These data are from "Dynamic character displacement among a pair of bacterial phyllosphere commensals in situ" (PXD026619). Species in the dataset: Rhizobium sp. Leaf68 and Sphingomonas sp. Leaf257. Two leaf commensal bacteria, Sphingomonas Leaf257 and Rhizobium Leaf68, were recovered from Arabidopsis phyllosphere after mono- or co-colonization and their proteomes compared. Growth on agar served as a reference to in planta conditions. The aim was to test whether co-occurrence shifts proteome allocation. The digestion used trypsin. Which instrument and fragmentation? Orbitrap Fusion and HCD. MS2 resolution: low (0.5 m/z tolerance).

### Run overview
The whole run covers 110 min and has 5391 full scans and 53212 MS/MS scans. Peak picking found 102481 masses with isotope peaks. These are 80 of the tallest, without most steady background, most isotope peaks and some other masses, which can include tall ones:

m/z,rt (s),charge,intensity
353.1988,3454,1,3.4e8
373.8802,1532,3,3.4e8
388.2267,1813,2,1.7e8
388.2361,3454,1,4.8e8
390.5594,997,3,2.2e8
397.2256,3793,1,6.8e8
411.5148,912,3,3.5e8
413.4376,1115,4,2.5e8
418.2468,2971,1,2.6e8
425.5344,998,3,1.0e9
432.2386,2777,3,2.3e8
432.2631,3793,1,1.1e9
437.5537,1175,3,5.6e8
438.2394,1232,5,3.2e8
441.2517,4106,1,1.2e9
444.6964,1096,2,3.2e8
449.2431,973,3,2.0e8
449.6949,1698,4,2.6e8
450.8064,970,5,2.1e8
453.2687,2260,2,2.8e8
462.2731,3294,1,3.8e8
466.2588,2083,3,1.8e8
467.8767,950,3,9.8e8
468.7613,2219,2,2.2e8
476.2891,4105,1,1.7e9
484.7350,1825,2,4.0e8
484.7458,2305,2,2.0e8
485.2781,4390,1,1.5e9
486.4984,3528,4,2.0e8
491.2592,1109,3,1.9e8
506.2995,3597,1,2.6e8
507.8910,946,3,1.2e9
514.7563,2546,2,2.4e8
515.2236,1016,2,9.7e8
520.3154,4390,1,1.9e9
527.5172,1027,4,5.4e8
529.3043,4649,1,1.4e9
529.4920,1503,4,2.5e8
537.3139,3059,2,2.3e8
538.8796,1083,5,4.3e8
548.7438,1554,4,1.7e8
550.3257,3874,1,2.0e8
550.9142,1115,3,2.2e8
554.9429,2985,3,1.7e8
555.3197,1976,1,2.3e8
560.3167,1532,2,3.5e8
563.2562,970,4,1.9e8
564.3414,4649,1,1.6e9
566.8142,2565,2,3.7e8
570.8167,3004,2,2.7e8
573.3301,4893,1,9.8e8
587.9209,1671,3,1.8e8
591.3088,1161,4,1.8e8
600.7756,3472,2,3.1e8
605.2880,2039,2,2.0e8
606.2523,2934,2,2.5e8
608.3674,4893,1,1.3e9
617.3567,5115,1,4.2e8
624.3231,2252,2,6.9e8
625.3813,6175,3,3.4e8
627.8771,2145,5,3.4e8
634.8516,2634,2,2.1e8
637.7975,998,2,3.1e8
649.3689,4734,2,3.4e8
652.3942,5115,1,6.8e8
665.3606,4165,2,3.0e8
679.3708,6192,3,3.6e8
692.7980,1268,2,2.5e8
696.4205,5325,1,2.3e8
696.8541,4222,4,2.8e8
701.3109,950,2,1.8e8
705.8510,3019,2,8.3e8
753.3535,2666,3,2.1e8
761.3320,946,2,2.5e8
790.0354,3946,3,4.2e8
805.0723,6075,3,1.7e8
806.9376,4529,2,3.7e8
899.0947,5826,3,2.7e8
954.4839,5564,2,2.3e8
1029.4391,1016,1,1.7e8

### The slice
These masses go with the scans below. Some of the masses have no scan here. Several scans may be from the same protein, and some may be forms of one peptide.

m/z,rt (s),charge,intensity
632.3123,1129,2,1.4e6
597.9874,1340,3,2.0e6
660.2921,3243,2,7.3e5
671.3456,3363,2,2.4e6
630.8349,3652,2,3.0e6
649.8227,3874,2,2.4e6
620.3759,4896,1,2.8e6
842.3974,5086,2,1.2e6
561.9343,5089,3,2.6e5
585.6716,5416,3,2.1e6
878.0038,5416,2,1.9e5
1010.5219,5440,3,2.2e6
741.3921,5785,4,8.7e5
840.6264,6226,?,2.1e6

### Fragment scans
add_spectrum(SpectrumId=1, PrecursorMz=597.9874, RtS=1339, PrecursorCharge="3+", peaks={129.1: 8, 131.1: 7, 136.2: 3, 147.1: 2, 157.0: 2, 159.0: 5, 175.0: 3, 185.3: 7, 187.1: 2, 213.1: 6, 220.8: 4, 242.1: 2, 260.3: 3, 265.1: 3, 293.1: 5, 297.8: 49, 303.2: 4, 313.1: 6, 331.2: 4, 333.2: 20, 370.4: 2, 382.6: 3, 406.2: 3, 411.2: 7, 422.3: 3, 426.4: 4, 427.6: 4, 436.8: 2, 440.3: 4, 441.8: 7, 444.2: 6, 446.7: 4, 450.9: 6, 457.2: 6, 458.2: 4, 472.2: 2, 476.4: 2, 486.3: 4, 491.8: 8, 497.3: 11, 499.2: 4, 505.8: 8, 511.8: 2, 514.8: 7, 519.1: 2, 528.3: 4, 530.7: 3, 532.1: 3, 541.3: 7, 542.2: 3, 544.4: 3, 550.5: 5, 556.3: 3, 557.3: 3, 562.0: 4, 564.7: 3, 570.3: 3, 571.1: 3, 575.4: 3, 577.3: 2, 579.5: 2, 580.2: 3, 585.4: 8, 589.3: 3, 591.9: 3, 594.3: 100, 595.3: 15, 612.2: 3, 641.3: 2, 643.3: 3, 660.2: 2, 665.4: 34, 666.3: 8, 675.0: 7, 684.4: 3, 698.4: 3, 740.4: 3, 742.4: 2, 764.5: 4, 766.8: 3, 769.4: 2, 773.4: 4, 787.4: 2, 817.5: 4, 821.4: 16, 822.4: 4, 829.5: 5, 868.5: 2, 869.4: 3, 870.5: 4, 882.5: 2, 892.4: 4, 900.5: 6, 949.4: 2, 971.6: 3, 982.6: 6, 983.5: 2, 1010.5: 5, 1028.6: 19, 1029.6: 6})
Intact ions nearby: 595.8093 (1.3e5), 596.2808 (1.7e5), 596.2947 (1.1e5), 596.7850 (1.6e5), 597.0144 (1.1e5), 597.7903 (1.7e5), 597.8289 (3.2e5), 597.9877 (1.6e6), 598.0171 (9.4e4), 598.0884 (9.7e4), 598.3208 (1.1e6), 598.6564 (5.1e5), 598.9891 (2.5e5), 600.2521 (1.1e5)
Fragment assignments:
| m/z | ion |
|---|---|
| 175.0 | y1 +R |
| 303.2 | y2 +Q |
| 440.3 | y3 +H |
| 497.3 | y4 +G |
| 594.3 | y5 +P |
| 297.8 | y5^2 |
| 665.4 | y6 +A |
| 333.2 | y6^2 |
| 764.5 | y7 +V |
| 821.4 | y8 +G |
| 892.4 | y9 +A |
| 159.0 | b2 +SA |
| 331.2 | b4 +TA |
| 444.2 | b5 +I |
| 829.5 | b9 |
| 900.5 | b10 +A |
| 971.6 | b11 +A |
| 1028.6 | b12 +G |
| 242.1 | b3-H2O |
| 505.8 | b12-H2O^2 or y16-H2O^3 |
| 595.3 | y5 isotope |
| 666.3 | y6 isotope |
| 822.4 | y8 isotope |
| 1029.6 | b12 isotope |
Likeliest peptide: SATAIKGAEAAGVAPGHQR (confident, 99%)
Protein: Uncharacterized protein (NS319_07375, A0A147I070, Sphingomonas sanguinis)

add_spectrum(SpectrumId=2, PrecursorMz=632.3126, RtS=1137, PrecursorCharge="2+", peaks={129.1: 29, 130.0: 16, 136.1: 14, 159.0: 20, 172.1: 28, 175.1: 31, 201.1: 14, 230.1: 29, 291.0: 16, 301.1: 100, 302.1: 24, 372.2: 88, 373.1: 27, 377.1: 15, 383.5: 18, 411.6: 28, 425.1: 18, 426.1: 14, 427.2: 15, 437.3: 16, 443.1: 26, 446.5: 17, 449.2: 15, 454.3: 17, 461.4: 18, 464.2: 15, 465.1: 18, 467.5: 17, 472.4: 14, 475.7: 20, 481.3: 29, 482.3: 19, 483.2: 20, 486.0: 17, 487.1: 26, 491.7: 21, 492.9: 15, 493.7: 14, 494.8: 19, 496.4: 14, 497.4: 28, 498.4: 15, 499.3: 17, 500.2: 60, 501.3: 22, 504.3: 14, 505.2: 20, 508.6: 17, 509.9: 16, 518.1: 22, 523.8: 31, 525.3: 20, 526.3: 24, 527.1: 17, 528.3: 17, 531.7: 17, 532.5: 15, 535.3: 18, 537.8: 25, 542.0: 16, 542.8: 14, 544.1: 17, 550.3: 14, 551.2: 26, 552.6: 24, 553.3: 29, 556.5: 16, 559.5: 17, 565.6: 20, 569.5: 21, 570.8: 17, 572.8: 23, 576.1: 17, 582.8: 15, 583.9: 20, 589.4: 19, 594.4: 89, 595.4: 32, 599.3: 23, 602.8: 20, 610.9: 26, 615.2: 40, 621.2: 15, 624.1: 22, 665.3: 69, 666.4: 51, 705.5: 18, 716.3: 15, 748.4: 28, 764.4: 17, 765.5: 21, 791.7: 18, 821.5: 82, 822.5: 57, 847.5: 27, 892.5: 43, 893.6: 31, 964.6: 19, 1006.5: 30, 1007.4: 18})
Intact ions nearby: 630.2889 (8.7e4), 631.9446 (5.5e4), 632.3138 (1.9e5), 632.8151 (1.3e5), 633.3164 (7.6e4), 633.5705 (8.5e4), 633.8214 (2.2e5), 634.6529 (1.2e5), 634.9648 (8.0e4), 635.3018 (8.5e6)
Compared with scan 1, the neutral mass is about 528.33 Da lighter. Recurring here: that scan's y1, y4, y5, y6, y7, y8 and y9. Moved by the same mass: that scan's b9 to 301.1 (b3 here), b10 to 372.2 (b4 here), b11 to 443.1 (b5 here), b12 to 500.2 (b6 here).
Fragment assignments:
| m/z | ion |
|---|---|
| 175.1 | y1 +R |
| 497.4 | y4 +GHQ |
| 594.4 | y5 +P |
| 665.3 | y6 +A |
| 764.4 | y7 +V |
| 821.5 | y8 +G |
| 892.5 | y9 +A |
| 172.1 | b2 +(+43.01)-GA |
| 301.1 | b3 +E |
| 372.2 | b4 +A |
| 443.1 | b5 +A |
| 500.2 | b6 +G |
| 599.3 | b7 +V |
| 373.1 | b4 isotope |
| 501.3 | b6 isotope |
| 595.4 | y5 isotope |
| 893.6 | y9 isotope |
Likeliest peptide: (+43.01)-GAEAAGVAPGHQR (fairly confident, 85%)
Protein: Uncharacterized protein (NS319_07375, A0A147I070, Sphingomonas sanguinis)

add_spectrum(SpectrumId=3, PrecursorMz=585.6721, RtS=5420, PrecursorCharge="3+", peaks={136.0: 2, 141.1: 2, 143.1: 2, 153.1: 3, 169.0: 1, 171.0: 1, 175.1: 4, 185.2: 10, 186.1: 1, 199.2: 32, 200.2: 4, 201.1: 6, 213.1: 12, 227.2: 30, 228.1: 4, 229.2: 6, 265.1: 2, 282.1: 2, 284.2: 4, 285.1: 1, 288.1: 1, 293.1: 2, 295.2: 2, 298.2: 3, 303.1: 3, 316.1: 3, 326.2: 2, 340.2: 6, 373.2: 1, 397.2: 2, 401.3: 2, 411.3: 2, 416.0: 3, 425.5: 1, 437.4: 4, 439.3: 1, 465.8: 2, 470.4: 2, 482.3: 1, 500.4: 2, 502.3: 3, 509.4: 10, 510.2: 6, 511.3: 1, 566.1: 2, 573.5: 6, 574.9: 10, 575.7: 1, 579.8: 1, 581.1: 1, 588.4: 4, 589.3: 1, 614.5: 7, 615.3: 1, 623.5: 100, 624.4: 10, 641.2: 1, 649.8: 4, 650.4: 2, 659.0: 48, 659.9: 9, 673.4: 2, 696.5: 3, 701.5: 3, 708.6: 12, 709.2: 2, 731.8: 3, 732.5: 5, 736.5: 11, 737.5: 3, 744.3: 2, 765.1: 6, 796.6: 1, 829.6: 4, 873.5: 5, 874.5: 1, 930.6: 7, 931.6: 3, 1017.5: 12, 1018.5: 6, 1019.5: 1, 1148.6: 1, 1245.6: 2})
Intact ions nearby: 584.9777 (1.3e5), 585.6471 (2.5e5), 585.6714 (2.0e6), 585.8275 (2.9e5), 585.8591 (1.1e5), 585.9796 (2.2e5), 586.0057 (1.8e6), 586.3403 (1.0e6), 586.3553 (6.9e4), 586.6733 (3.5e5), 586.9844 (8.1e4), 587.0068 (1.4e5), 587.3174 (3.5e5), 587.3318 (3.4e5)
Fragment assignments:
| m/z | ion |
|---|---|
| 175.1 | y1 +R |
| 201.1 | y3^2 +LL |
| 502.3 | y4 +T |
| 573.5 | y5 +A |
| 736.5 | y6 +Y |
| 873.5 | y7 +H |
| 437.4 | y7^2 |
| 930.6 | y8 +G |
| 1017.5 | y9 +S |
| 509.4 | y9^2 |
| 1148.6 | y10 +M |
| 574.9 | y10^2 |
| 1245.6 | y11 +P |
| 623.5 | y11^2 |
| 659.0 | y12^2 +A |
| 708.6 | y13^2 +V |
| 765.1 | y14^2 +I |
| 227.2 | b2 +LL |
| 340.2 | b3 +I |
| 649.8 | y12-H2O^2 |
| 199.2 | a2 |
| 136.0 | immonium Y |
| 737.5 | y6 isotope |
| 874.5 | y7 isotope |
| 931.6 | y8 isotope |
| 1018.5 | y9 isotope |
Likeliest peptide: LLIVAPMSGHYATLLR (confident, 98%)
Protein: Polyhydroxyalkanoate depolymerase (HKX05_08160, A0A7Y7QT52, Sphingomonas sanguinis)

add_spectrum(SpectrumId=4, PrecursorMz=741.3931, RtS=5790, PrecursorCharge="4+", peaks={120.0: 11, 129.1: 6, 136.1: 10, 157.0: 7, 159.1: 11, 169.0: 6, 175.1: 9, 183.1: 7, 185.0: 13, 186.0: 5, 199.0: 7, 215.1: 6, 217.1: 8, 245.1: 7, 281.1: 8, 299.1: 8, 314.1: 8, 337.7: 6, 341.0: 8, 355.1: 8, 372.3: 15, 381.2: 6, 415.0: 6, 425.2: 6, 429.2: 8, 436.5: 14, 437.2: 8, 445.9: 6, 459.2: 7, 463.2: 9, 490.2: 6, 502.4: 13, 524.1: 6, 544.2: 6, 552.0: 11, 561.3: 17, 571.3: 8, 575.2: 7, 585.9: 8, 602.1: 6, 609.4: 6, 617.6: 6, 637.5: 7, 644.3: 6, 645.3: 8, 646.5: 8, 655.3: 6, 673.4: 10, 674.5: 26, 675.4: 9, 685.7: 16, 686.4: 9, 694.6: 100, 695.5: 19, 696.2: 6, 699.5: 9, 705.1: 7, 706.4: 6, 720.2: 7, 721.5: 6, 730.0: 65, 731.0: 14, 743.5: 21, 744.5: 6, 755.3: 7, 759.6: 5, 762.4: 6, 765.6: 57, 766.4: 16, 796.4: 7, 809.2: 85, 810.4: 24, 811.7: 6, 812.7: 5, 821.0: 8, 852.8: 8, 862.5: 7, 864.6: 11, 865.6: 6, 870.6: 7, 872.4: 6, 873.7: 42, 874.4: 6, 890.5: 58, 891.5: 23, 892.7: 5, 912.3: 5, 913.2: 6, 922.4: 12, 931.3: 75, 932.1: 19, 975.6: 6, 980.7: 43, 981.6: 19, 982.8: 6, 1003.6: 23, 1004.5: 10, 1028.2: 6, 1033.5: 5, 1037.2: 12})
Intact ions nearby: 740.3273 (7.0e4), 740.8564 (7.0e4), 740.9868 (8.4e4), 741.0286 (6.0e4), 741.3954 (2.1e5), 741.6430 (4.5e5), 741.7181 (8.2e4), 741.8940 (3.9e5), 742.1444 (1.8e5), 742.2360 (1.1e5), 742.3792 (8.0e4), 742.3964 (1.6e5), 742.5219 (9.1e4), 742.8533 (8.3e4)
Fragment assignments:
| m/z | ion |
|---|---|
| 175.1 | y1 +R |
| 637.5 | y4 +LWY |
| 694.6 | y11^2 |
| 730.0 | y12^2 +A |
| 765.6 | y13^2 +A |
| 809.2 | y14^2 +S |
| 873.7 | y15^2 +E |
| 931.3 | y16^2 +D |
| 980.7 | y17^2 +V |
| 1037.2 | y18^2 +I |
| 490.2 | b4 |
| 561.3 | b5 +A |
| 674.5 | b6 +L |
| 890.5 | b8 +SE |
| 1003.6 | b9 +I |
| 502.4 | b9^2 |
| 552.0 | b10^2 +V |
| 864.6 | y15-H2O^2 |
| 743.5 | b7-H2O |
| 136.1 | immonium Y |
| 159.1 | immonium W |
| 675.4 | b6 isotope |
| 891.5 | b8 isotope |
| 1004.5 | b9 isotope |
Likeliest peptide: RYAVALSEIVDESAAPPARDTLLWYR (confident, 99%)
Protein: Uncharacterized protein (NS319_07375, A0A147I070, Sphingomonas sanguinis)

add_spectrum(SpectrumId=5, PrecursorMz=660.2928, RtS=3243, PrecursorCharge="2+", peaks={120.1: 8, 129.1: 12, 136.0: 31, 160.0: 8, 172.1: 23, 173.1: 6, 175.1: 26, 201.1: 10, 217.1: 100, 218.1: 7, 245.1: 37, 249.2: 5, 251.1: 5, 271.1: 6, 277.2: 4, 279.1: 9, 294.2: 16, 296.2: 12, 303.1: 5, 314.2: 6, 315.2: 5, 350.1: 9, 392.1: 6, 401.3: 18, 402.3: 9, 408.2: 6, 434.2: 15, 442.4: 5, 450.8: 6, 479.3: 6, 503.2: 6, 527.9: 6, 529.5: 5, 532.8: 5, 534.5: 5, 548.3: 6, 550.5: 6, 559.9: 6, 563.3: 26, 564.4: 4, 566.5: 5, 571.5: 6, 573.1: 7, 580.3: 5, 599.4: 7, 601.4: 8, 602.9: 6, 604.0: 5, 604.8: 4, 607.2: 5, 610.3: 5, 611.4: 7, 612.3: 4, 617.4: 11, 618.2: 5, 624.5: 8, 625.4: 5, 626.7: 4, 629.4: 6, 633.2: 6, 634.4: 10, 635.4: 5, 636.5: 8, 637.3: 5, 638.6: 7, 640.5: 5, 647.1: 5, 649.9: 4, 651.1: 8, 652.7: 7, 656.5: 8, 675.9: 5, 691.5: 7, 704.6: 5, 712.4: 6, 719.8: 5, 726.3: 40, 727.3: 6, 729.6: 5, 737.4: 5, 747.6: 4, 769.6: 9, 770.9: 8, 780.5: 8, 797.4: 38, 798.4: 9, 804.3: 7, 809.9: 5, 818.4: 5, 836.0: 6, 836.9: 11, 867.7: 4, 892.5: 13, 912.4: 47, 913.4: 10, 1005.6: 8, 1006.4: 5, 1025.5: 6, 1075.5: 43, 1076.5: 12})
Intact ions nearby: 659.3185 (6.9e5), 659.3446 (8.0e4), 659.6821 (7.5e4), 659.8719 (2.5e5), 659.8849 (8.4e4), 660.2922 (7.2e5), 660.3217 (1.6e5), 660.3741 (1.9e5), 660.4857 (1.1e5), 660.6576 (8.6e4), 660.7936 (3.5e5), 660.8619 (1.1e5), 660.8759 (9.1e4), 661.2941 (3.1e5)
Fragment assignments:
| m/z | ion |
|---|---|
| 175.1 | y1 +R |
| 303.1 | y2 +Q |
| 434.2 | y3 +M |
| 563.3 | y4 +E |
| 726.3 | y5 +Y |
| 797.4 | y6 +A |
| 912.4 | y7 +D |
| 1075.5 | y8 +Y |
| 245.1 | b2 +ML |
| 408.2 | b3 +Y |
| 217.1 | a2 |
| 136.0 | immonium Y |
| 564.4 | y4 isotope |
| 727.3 | y5 isotope |
| 798.4 | y6 isotope |
| 913.4 | y7 isotope |
| 1076.5 | y8 isotope |
Likeliest peptide: MLYDAYEMQR (confident, 99%)
Protein: Polyhydroxyalkanoate depolymerase (HKX05_08160, A0A7Y7QT52, Sphingomonas sanguinis)

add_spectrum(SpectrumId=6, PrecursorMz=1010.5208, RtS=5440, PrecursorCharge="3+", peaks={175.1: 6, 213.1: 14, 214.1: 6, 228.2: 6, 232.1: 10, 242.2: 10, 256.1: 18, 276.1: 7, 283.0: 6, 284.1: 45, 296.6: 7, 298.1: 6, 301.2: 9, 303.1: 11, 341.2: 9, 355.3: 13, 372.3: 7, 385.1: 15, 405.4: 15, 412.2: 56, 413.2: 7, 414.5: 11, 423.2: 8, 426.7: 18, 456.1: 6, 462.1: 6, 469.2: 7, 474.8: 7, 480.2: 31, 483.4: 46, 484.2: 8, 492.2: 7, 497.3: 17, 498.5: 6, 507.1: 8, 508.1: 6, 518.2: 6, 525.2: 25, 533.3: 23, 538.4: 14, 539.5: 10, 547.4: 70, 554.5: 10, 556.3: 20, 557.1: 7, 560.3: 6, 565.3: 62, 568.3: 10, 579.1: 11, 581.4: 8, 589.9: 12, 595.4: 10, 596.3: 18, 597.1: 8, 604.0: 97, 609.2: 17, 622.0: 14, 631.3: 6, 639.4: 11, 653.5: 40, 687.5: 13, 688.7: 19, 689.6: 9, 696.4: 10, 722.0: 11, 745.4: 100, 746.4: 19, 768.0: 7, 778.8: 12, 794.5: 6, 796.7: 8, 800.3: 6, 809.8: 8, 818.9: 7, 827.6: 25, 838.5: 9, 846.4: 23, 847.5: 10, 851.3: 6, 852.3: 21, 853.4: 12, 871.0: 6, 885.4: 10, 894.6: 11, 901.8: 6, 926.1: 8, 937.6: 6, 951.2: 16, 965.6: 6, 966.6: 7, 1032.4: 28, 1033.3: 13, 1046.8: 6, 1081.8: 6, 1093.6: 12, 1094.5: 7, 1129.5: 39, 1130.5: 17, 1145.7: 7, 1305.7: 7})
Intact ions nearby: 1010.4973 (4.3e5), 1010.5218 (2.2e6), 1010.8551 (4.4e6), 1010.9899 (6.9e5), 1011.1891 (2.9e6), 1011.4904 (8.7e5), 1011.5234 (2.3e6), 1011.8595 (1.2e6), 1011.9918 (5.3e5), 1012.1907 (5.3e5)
Fragment assignments:
| m/z | ion |
|---|---|
| 175.1 | y1 +R |
| 303.1 | y2 +Q |
| 533.3 | y4 +TE |
| 745.4 | y6 +PD |
| 846.4 | y7 +T |
| 1032.4 | y8 +W |
| 1129.5 | y9 +P |
| 565.3 | y9^2 |
| 622.0 | y10^2 +L |
| 778.8 | y13^2 +DAQ |
| 827.6 | y14^2 +P |
| 256.1 | b2 +RV |
| 538.4 | b5 +PNA |
| 609.2 | b6 +A |
| 852.3 | b8 +DQ |
| 426.7 | b8^2 |
| 965.6 | b9 +L |
| 483.4 | b9^2 |
| 1093.6 | b10 +Q |
| 547.4 | b10^2 |
| 604.0 | b11^2 +L |
| 1305.7 | b12 +V |
| 653.5 | b12^2 |
| 894.6 | b17^2 |
| 951.2 | b18^2 +L |
| 631.3 | y5-NH3 |
| 885.4 | b17-H2O^2 |
| 228.2 | a2 |
| 696.4 | a7 |
| 746.4 | y6 isotope |
| 847.5 | y7 isotope |
| 853.4 | b8 isotope |
| 1094.5 | b10 isotope |
| 1130.5 | y9 isotope |
Likeliest peptide: RVPNAADQLQLVAPDAQLPWTPDTEQR (confident, 99%)
Protein: Uncharacterized protein (NS319_07375, A0A147I070, Sphingomonas sanguinis)

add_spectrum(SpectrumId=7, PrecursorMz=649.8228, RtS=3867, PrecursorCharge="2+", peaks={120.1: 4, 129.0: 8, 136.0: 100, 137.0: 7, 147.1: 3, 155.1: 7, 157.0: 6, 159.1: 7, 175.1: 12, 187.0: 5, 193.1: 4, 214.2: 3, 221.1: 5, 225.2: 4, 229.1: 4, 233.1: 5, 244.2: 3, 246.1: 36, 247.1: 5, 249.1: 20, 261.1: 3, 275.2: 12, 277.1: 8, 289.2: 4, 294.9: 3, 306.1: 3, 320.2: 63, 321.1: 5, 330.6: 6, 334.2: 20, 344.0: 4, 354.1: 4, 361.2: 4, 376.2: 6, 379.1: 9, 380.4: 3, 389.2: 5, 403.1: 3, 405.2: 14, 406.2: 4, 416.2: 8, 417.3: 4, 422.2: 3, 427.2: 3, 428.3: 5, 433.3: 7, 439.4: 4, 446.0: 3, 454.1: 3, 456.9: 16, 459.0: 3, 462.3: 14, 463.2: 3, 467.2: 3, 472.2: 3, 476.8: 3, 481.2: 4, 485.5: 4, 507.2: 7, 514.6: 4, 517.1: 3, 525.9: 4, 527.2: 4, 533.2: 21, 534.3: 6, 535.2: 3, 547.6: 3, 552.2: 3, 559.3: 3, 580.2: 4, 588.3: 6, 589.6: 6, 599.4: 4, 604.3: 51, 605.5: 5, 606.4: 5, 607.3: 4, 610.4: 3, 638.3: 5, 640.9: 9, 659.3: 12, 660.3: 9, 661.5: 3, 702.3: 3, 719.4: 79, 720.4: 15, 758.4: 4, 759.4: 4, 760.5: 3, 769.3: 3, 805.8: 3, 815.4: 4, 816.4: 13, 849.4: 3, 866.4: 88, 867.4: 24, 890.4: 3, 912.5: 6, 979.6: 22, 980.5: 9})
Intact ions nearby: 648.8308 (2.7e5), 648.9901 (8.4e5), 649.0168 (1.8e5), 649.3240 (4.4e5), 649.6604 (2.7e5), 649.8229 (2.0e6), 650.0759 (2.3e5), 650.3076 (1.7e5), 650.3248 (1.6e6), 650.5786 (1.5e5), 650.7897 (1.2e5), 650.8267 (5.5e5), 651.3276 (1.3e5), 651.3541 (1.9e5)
Fragment assignments:
| m/z | ion |
|---|---|
| 175.1 | y1 +R |
| 246.1 | y2 +A |
| 361.2 | y3 +D |
| 462.3 | y4 +T |
| 533.2 | y5 +A |
| 604.3 | y6 +A |
| 719.4 | y7 +D |
| 866.4 | y8 +F |
| 979.6 | y9 +L |
| 320.2 | b3 +VGY |
| 433.3 | b4 +L |
| 849.4 | y8-NH3 |
| 405.2 | a4 |
| 640.9 | parent-H2O^2 |
| 120.1 | immonium F |
| 136.0 | immonium Y |
| 463.2 | y4 isotope |
| 534.3 | y5 isotope |
| 605.5 | y6 isotope |
| 720.4 | y7 isotope |
| 867.4 | y8 isotope |
| 980.5 | y9 isotope |
Likeliest peptide: VGYLFDAATDAR (confident, 99%)
Protein: Uncharacterized protein (NS319_07375, A0A147I070, Sphingomonas sanguinis)

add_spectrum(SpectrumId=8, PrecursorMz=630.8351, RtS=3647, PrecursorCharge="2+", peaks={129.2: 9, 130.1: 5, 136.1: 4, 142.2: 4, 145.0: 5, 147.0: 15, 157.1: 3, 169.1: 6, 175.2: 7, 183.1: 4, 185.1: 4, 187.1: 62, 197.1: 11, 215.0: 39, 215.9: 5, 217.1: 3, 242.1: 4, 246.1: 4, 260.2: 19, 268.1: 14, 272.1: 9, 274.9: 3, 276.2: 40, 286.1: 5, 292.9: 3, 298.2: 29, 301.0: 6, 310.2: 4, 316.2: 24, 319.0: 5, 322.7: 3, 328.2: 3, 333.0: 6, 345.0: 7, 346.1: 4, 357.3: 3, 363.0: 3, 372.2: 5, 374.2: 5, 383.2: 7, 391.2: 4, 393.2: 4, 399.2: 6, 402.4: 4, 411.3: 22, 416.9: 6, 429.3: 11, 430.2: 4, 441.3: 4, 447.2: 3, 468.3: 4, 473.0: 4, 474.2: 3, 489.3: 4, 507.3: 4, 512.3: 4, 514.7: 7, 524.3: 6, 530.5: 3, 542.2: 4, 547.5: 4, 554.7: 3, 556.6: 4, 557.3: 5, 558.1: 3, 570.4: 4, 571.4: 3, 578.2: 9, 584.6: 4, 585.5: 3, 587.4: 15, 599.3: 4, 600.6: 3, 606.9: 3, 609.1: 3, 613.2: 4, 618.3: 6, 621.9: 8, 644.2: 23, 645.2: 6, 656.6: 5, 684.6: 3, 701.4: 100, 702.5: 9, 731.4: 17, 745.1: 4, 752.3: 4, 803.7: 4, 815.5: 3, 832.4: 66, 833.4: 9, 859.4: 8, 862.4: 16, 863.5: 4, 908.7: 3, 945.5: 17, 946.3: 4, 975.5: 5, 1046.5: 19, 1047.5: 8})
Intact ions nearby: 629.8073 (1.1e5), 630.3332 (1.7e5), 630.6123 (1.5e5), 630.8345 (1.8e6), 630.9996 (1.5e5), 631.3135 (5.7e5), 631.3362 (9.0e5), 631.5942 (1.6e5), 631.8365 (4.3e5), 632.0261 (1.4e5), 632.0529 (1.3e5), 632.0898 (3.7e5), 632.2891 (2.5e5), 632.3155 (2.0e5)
Fragment assignments:
| m/z | ion |
|---|---|
| 175.2 | y1 +R |
| 276.2 | y2 +T |
| 391.2 | y3 +D |
| 587.4 | y5 +PV |
| 644.2 | y6 +G |
| 701.4 | y7 +G |
| 832.4 | y8 +M |
| 945.5 | y9 +L |
| 1046.5 | y10 +T |
| 215.0 | b2 +TL |
| 316.2 | b3 +T |
| 429.3 | b4 +L |
| 157.1 | y1-H2O |
| 197.1 | b2-H2O |
| 298.2 | b3-H2O |
| 411.3 | b4-H2O |
| 542.2 | b5-H2O |
| 599.3 | b6-H2O |
| 187.1 | a2 |
| 430.2 | b4 isotope |
| 645.2 | y6 isotope |
| 702.5 | y7 isotope |
| 833.4 | y8 isotope |
| 946.3 | y9 isotope |
| 1047.5 | y10 isotope |
Likeliest peptide: TLTLMGGPVDTR (confident, 99%)
Protein: Polyhydroxyalkanoate depolymerase (HKX05_08160, A0A7Y7QT52, Sphingomonas sanguinis)

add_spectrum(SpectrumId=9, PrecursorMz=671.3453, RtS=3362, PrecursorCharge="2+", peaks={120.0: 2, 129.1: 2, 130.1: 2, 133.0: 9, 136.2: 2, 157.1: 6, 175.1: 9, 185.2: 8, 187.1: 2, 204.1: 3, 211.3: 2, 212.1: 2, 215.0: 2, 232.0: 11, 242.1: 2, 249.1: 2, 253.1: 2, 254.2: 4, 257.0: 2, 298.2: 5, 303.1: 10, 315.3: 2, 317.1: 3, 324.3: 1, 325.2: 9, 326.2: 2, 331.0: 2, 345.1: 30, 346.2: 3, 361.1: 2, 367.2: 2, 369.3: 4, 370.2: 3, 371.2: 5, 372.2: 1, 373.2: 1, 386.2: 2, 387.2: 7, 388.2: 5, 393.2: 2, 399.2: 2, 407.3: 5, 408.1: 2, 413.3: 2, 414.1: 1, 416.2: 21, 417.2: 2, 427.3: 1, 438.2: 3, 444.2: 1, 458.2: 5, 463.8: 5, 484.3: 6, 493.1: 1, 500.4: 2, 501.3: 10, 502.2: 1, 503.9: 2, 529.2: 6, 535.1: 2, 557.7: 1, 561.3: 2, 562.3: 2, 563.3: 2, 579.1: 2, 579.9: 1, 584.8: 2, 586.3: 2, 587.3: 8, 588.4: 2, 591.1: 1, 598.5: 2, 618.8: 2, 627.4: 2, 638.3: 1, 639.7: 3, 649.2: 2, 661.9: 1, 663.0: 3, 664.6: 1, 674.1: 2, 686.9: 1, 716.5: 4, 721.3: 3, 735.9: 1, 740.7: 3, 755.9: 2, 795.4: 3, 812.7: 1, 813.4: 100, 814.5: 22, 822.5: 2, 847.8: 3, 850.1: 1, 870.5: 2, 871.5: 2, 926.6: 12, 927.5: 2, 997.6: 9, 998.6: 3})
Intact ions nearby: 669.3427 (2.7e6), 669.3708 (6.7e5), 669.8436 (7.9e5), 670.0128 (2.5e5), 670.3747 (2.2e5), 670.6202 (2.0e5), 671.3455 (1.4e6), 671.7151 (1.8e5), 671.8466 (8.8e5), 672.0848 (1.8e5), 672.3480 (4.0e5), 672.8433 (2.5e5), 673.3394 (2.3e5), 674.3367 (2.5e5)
Fragment assignments:
| m/z | ion |
|---|---|
| 175.1 | y1 +R |
| 387.2 | y3 +PD |
| 500.4 | y4 +L |
| 587.3 | y5 +S |
| 716.5 | y6 +E |
| 813.4 | y7 +P |
| 407.3 | y7^2 |
| 926.6 | y8 +L |
| 463.8 | y8^2 |
| 997.6 | y9 +A |
| 185.2 | b2 +LA |
| 345.1 | b3 +C(+57.02) |
| 416.2 | b4 +A |
| 529.2 | b5 +L |
| 369.3 | y3-H2O |
| 795.4 | y7-H2O |
| 501.3 | a5 |
| 417.2 | b4 isotope |
| 588.4 | y5 isotope |
| 814.5 | y7 isotope |
| 927.5 | y8 isotope |
| 998.6 | y9 isotope |
Likeliest peptide: LAC(+57.02)ALPESLPDR (confident, 99%)
Protein: Uncharacterized protein (NS319_07375, A0A147I070, Sphingomonas sanguinis)

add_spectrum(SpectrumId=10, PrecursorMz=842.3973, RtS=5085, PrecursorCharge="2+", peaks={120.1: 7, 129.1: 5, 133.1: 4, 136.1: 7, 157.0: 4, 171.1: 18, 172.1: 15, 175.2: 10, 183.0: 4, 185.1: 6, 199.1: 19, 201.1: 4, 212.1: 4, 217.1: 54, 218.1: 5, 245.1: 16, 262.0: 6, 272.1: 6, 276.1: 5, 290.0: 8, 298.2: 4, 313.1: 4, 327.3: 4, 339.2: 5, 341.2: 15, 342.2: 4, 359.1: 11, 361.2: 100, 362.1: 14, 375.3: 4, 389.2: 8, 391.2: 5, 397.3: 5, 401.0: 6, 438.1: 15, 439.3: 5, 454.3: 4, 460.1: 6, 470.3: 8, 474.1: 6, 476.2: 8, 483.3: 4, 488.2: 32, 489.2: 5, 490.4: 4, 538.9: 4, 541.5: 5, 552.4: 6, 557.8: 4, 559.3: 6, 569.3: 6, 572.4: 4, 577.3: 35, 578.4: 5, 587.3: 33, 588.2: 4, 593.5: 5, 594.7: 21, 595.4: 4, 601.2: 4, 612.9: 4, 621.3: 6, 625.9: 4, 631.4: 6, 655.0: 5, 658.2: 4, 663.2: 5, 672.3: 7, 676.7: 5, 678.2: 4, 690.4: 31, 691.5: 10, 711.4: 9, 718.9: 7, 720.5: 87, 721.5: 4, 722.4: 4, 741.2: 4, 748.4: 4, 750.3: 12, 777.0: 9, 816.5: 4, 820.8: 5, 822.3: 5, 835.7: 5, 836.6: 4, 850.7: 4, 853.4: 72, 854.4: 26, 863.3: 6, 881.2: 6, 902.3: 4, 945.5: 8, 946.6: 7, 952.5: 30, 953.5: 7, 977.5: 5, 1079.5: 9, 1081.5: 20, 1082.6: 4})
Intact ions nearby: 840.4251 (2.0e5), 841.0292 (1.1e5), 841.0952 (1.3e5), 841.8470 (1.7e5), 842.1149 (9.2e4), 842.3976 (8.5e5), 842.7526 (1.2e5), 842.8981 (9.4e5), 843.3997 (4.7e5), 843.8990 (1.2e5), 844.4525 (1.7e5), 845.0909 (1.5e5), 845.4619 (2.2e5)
Fragment assignments:
| m/z | ion |
|---|---|
| 175.2 | y1 +R |
| 361.2 | y2 +W |
| 476.2 | y3 +D |
| 577.3 | y4 +T |
| 690.4 | y5 +I |
| 853.4 | y6 +Y |
| 952.5 | y7 +V |
| 1081.5 | y8 +E |
| 720.5 | y11^2 +PTC(+57.02) |
| 777.0 | y12^2 +L |
| 245.1 | b2 +ML |
| 342.2 | b3 +P |
| 559.3 | y4-H2O |
| 711.4 | y11-H2O^2 |
| 217.1 | a2 |
| 1079.5 | a9 |
| 136.1 | immonium Y |
| 362.1 | y2 isotope |
| 578.4 | y4 isotope |
| 691.5 | y5 isotope |
| 854.4 | y6 isotope |
| 953.5 | y7 isotope |
| 1082.6 | y8 isotope |
Likeliest peptide: MLPTC(+57.02)EVYITDWR (confident, 99%)
Protein: Polyhydroxyalkanoate depolymerase (HKX05_08160, A0A7Y7QT52, Sphingomonas sanguinis)

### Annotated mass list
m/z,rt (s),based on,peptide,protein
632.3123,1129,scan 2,(+43.01)-GAEAAGVAPGHQR,Uncharacterized protein (A0A147I070)
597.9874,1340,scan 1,SATAIKGAEAAGVAPGHQR,Uncharacterized protein (A0A147I070)
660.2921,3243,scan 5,MLYDAYEMQR,Polyhydroxyalkanoate depolymerase (A0A7Y7QT52)
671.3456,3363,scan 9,LAC(+57.02)ALPESLPDR,Uncharacterized protein (A0A147I070)
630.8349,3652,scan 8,TLTLMGGPVDTR,Polyhydroxyalkanoate depolymerase (A0A7Y7QT52)
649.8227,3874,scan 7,VGYLFDAATDAR,Uncharacterized protein (A0A147I070)
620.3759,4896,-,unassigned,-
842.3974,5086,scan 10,MLPTC(+57.02)EVYITDWR,Polyhydroxyalkanoate depolymerase (A0A7Y7QT52)
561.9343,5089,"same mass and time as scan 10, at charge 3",MLPTC(+57.02)EVYITDWR,Polyhydroxyalkanoate depolymerase (A0A7Y7QT52)
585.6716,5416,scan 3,LLIVAPMSGHYATLLR,Polyhydroxyalkanoate depolymerase (A0A7Y7QT52)
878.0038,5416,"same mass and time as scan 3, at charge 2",LLIVAPMSGHYATLLR,Polyhydroxyalkanoate depolymerase (A0A7Y7QT52)
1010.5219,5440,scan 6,RVPNAADQLQLVAPDAQLPWTPDTEQR,Uncharacterized protein (A0A147I070)
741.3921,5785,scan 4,RYAVALSEIVDESAAPPARDTLLWYR,Uncharacterized protein (A0A147I070)
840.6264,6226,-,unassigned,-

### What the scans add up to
- Scans 1, 2, 4, 6, 7 and 9: 6 peptides of Uncharacterized protein (NS319_07375, A0A147I070, Sphingomonas sanguinis). These scans cover residues 68-86, 107-118, 135-161 and 222-259 of its 297 residues.
- Scans 3, 5, 8 and 10: 4 peptides of Polyhydroxyalkanoate depolymerase (HKX05_08160, A0A7Y7QT52, Sphingomonas sanguinis). These scans cover residues 1-10, 103-118, 124-136 and 198-209 of its 405 residues.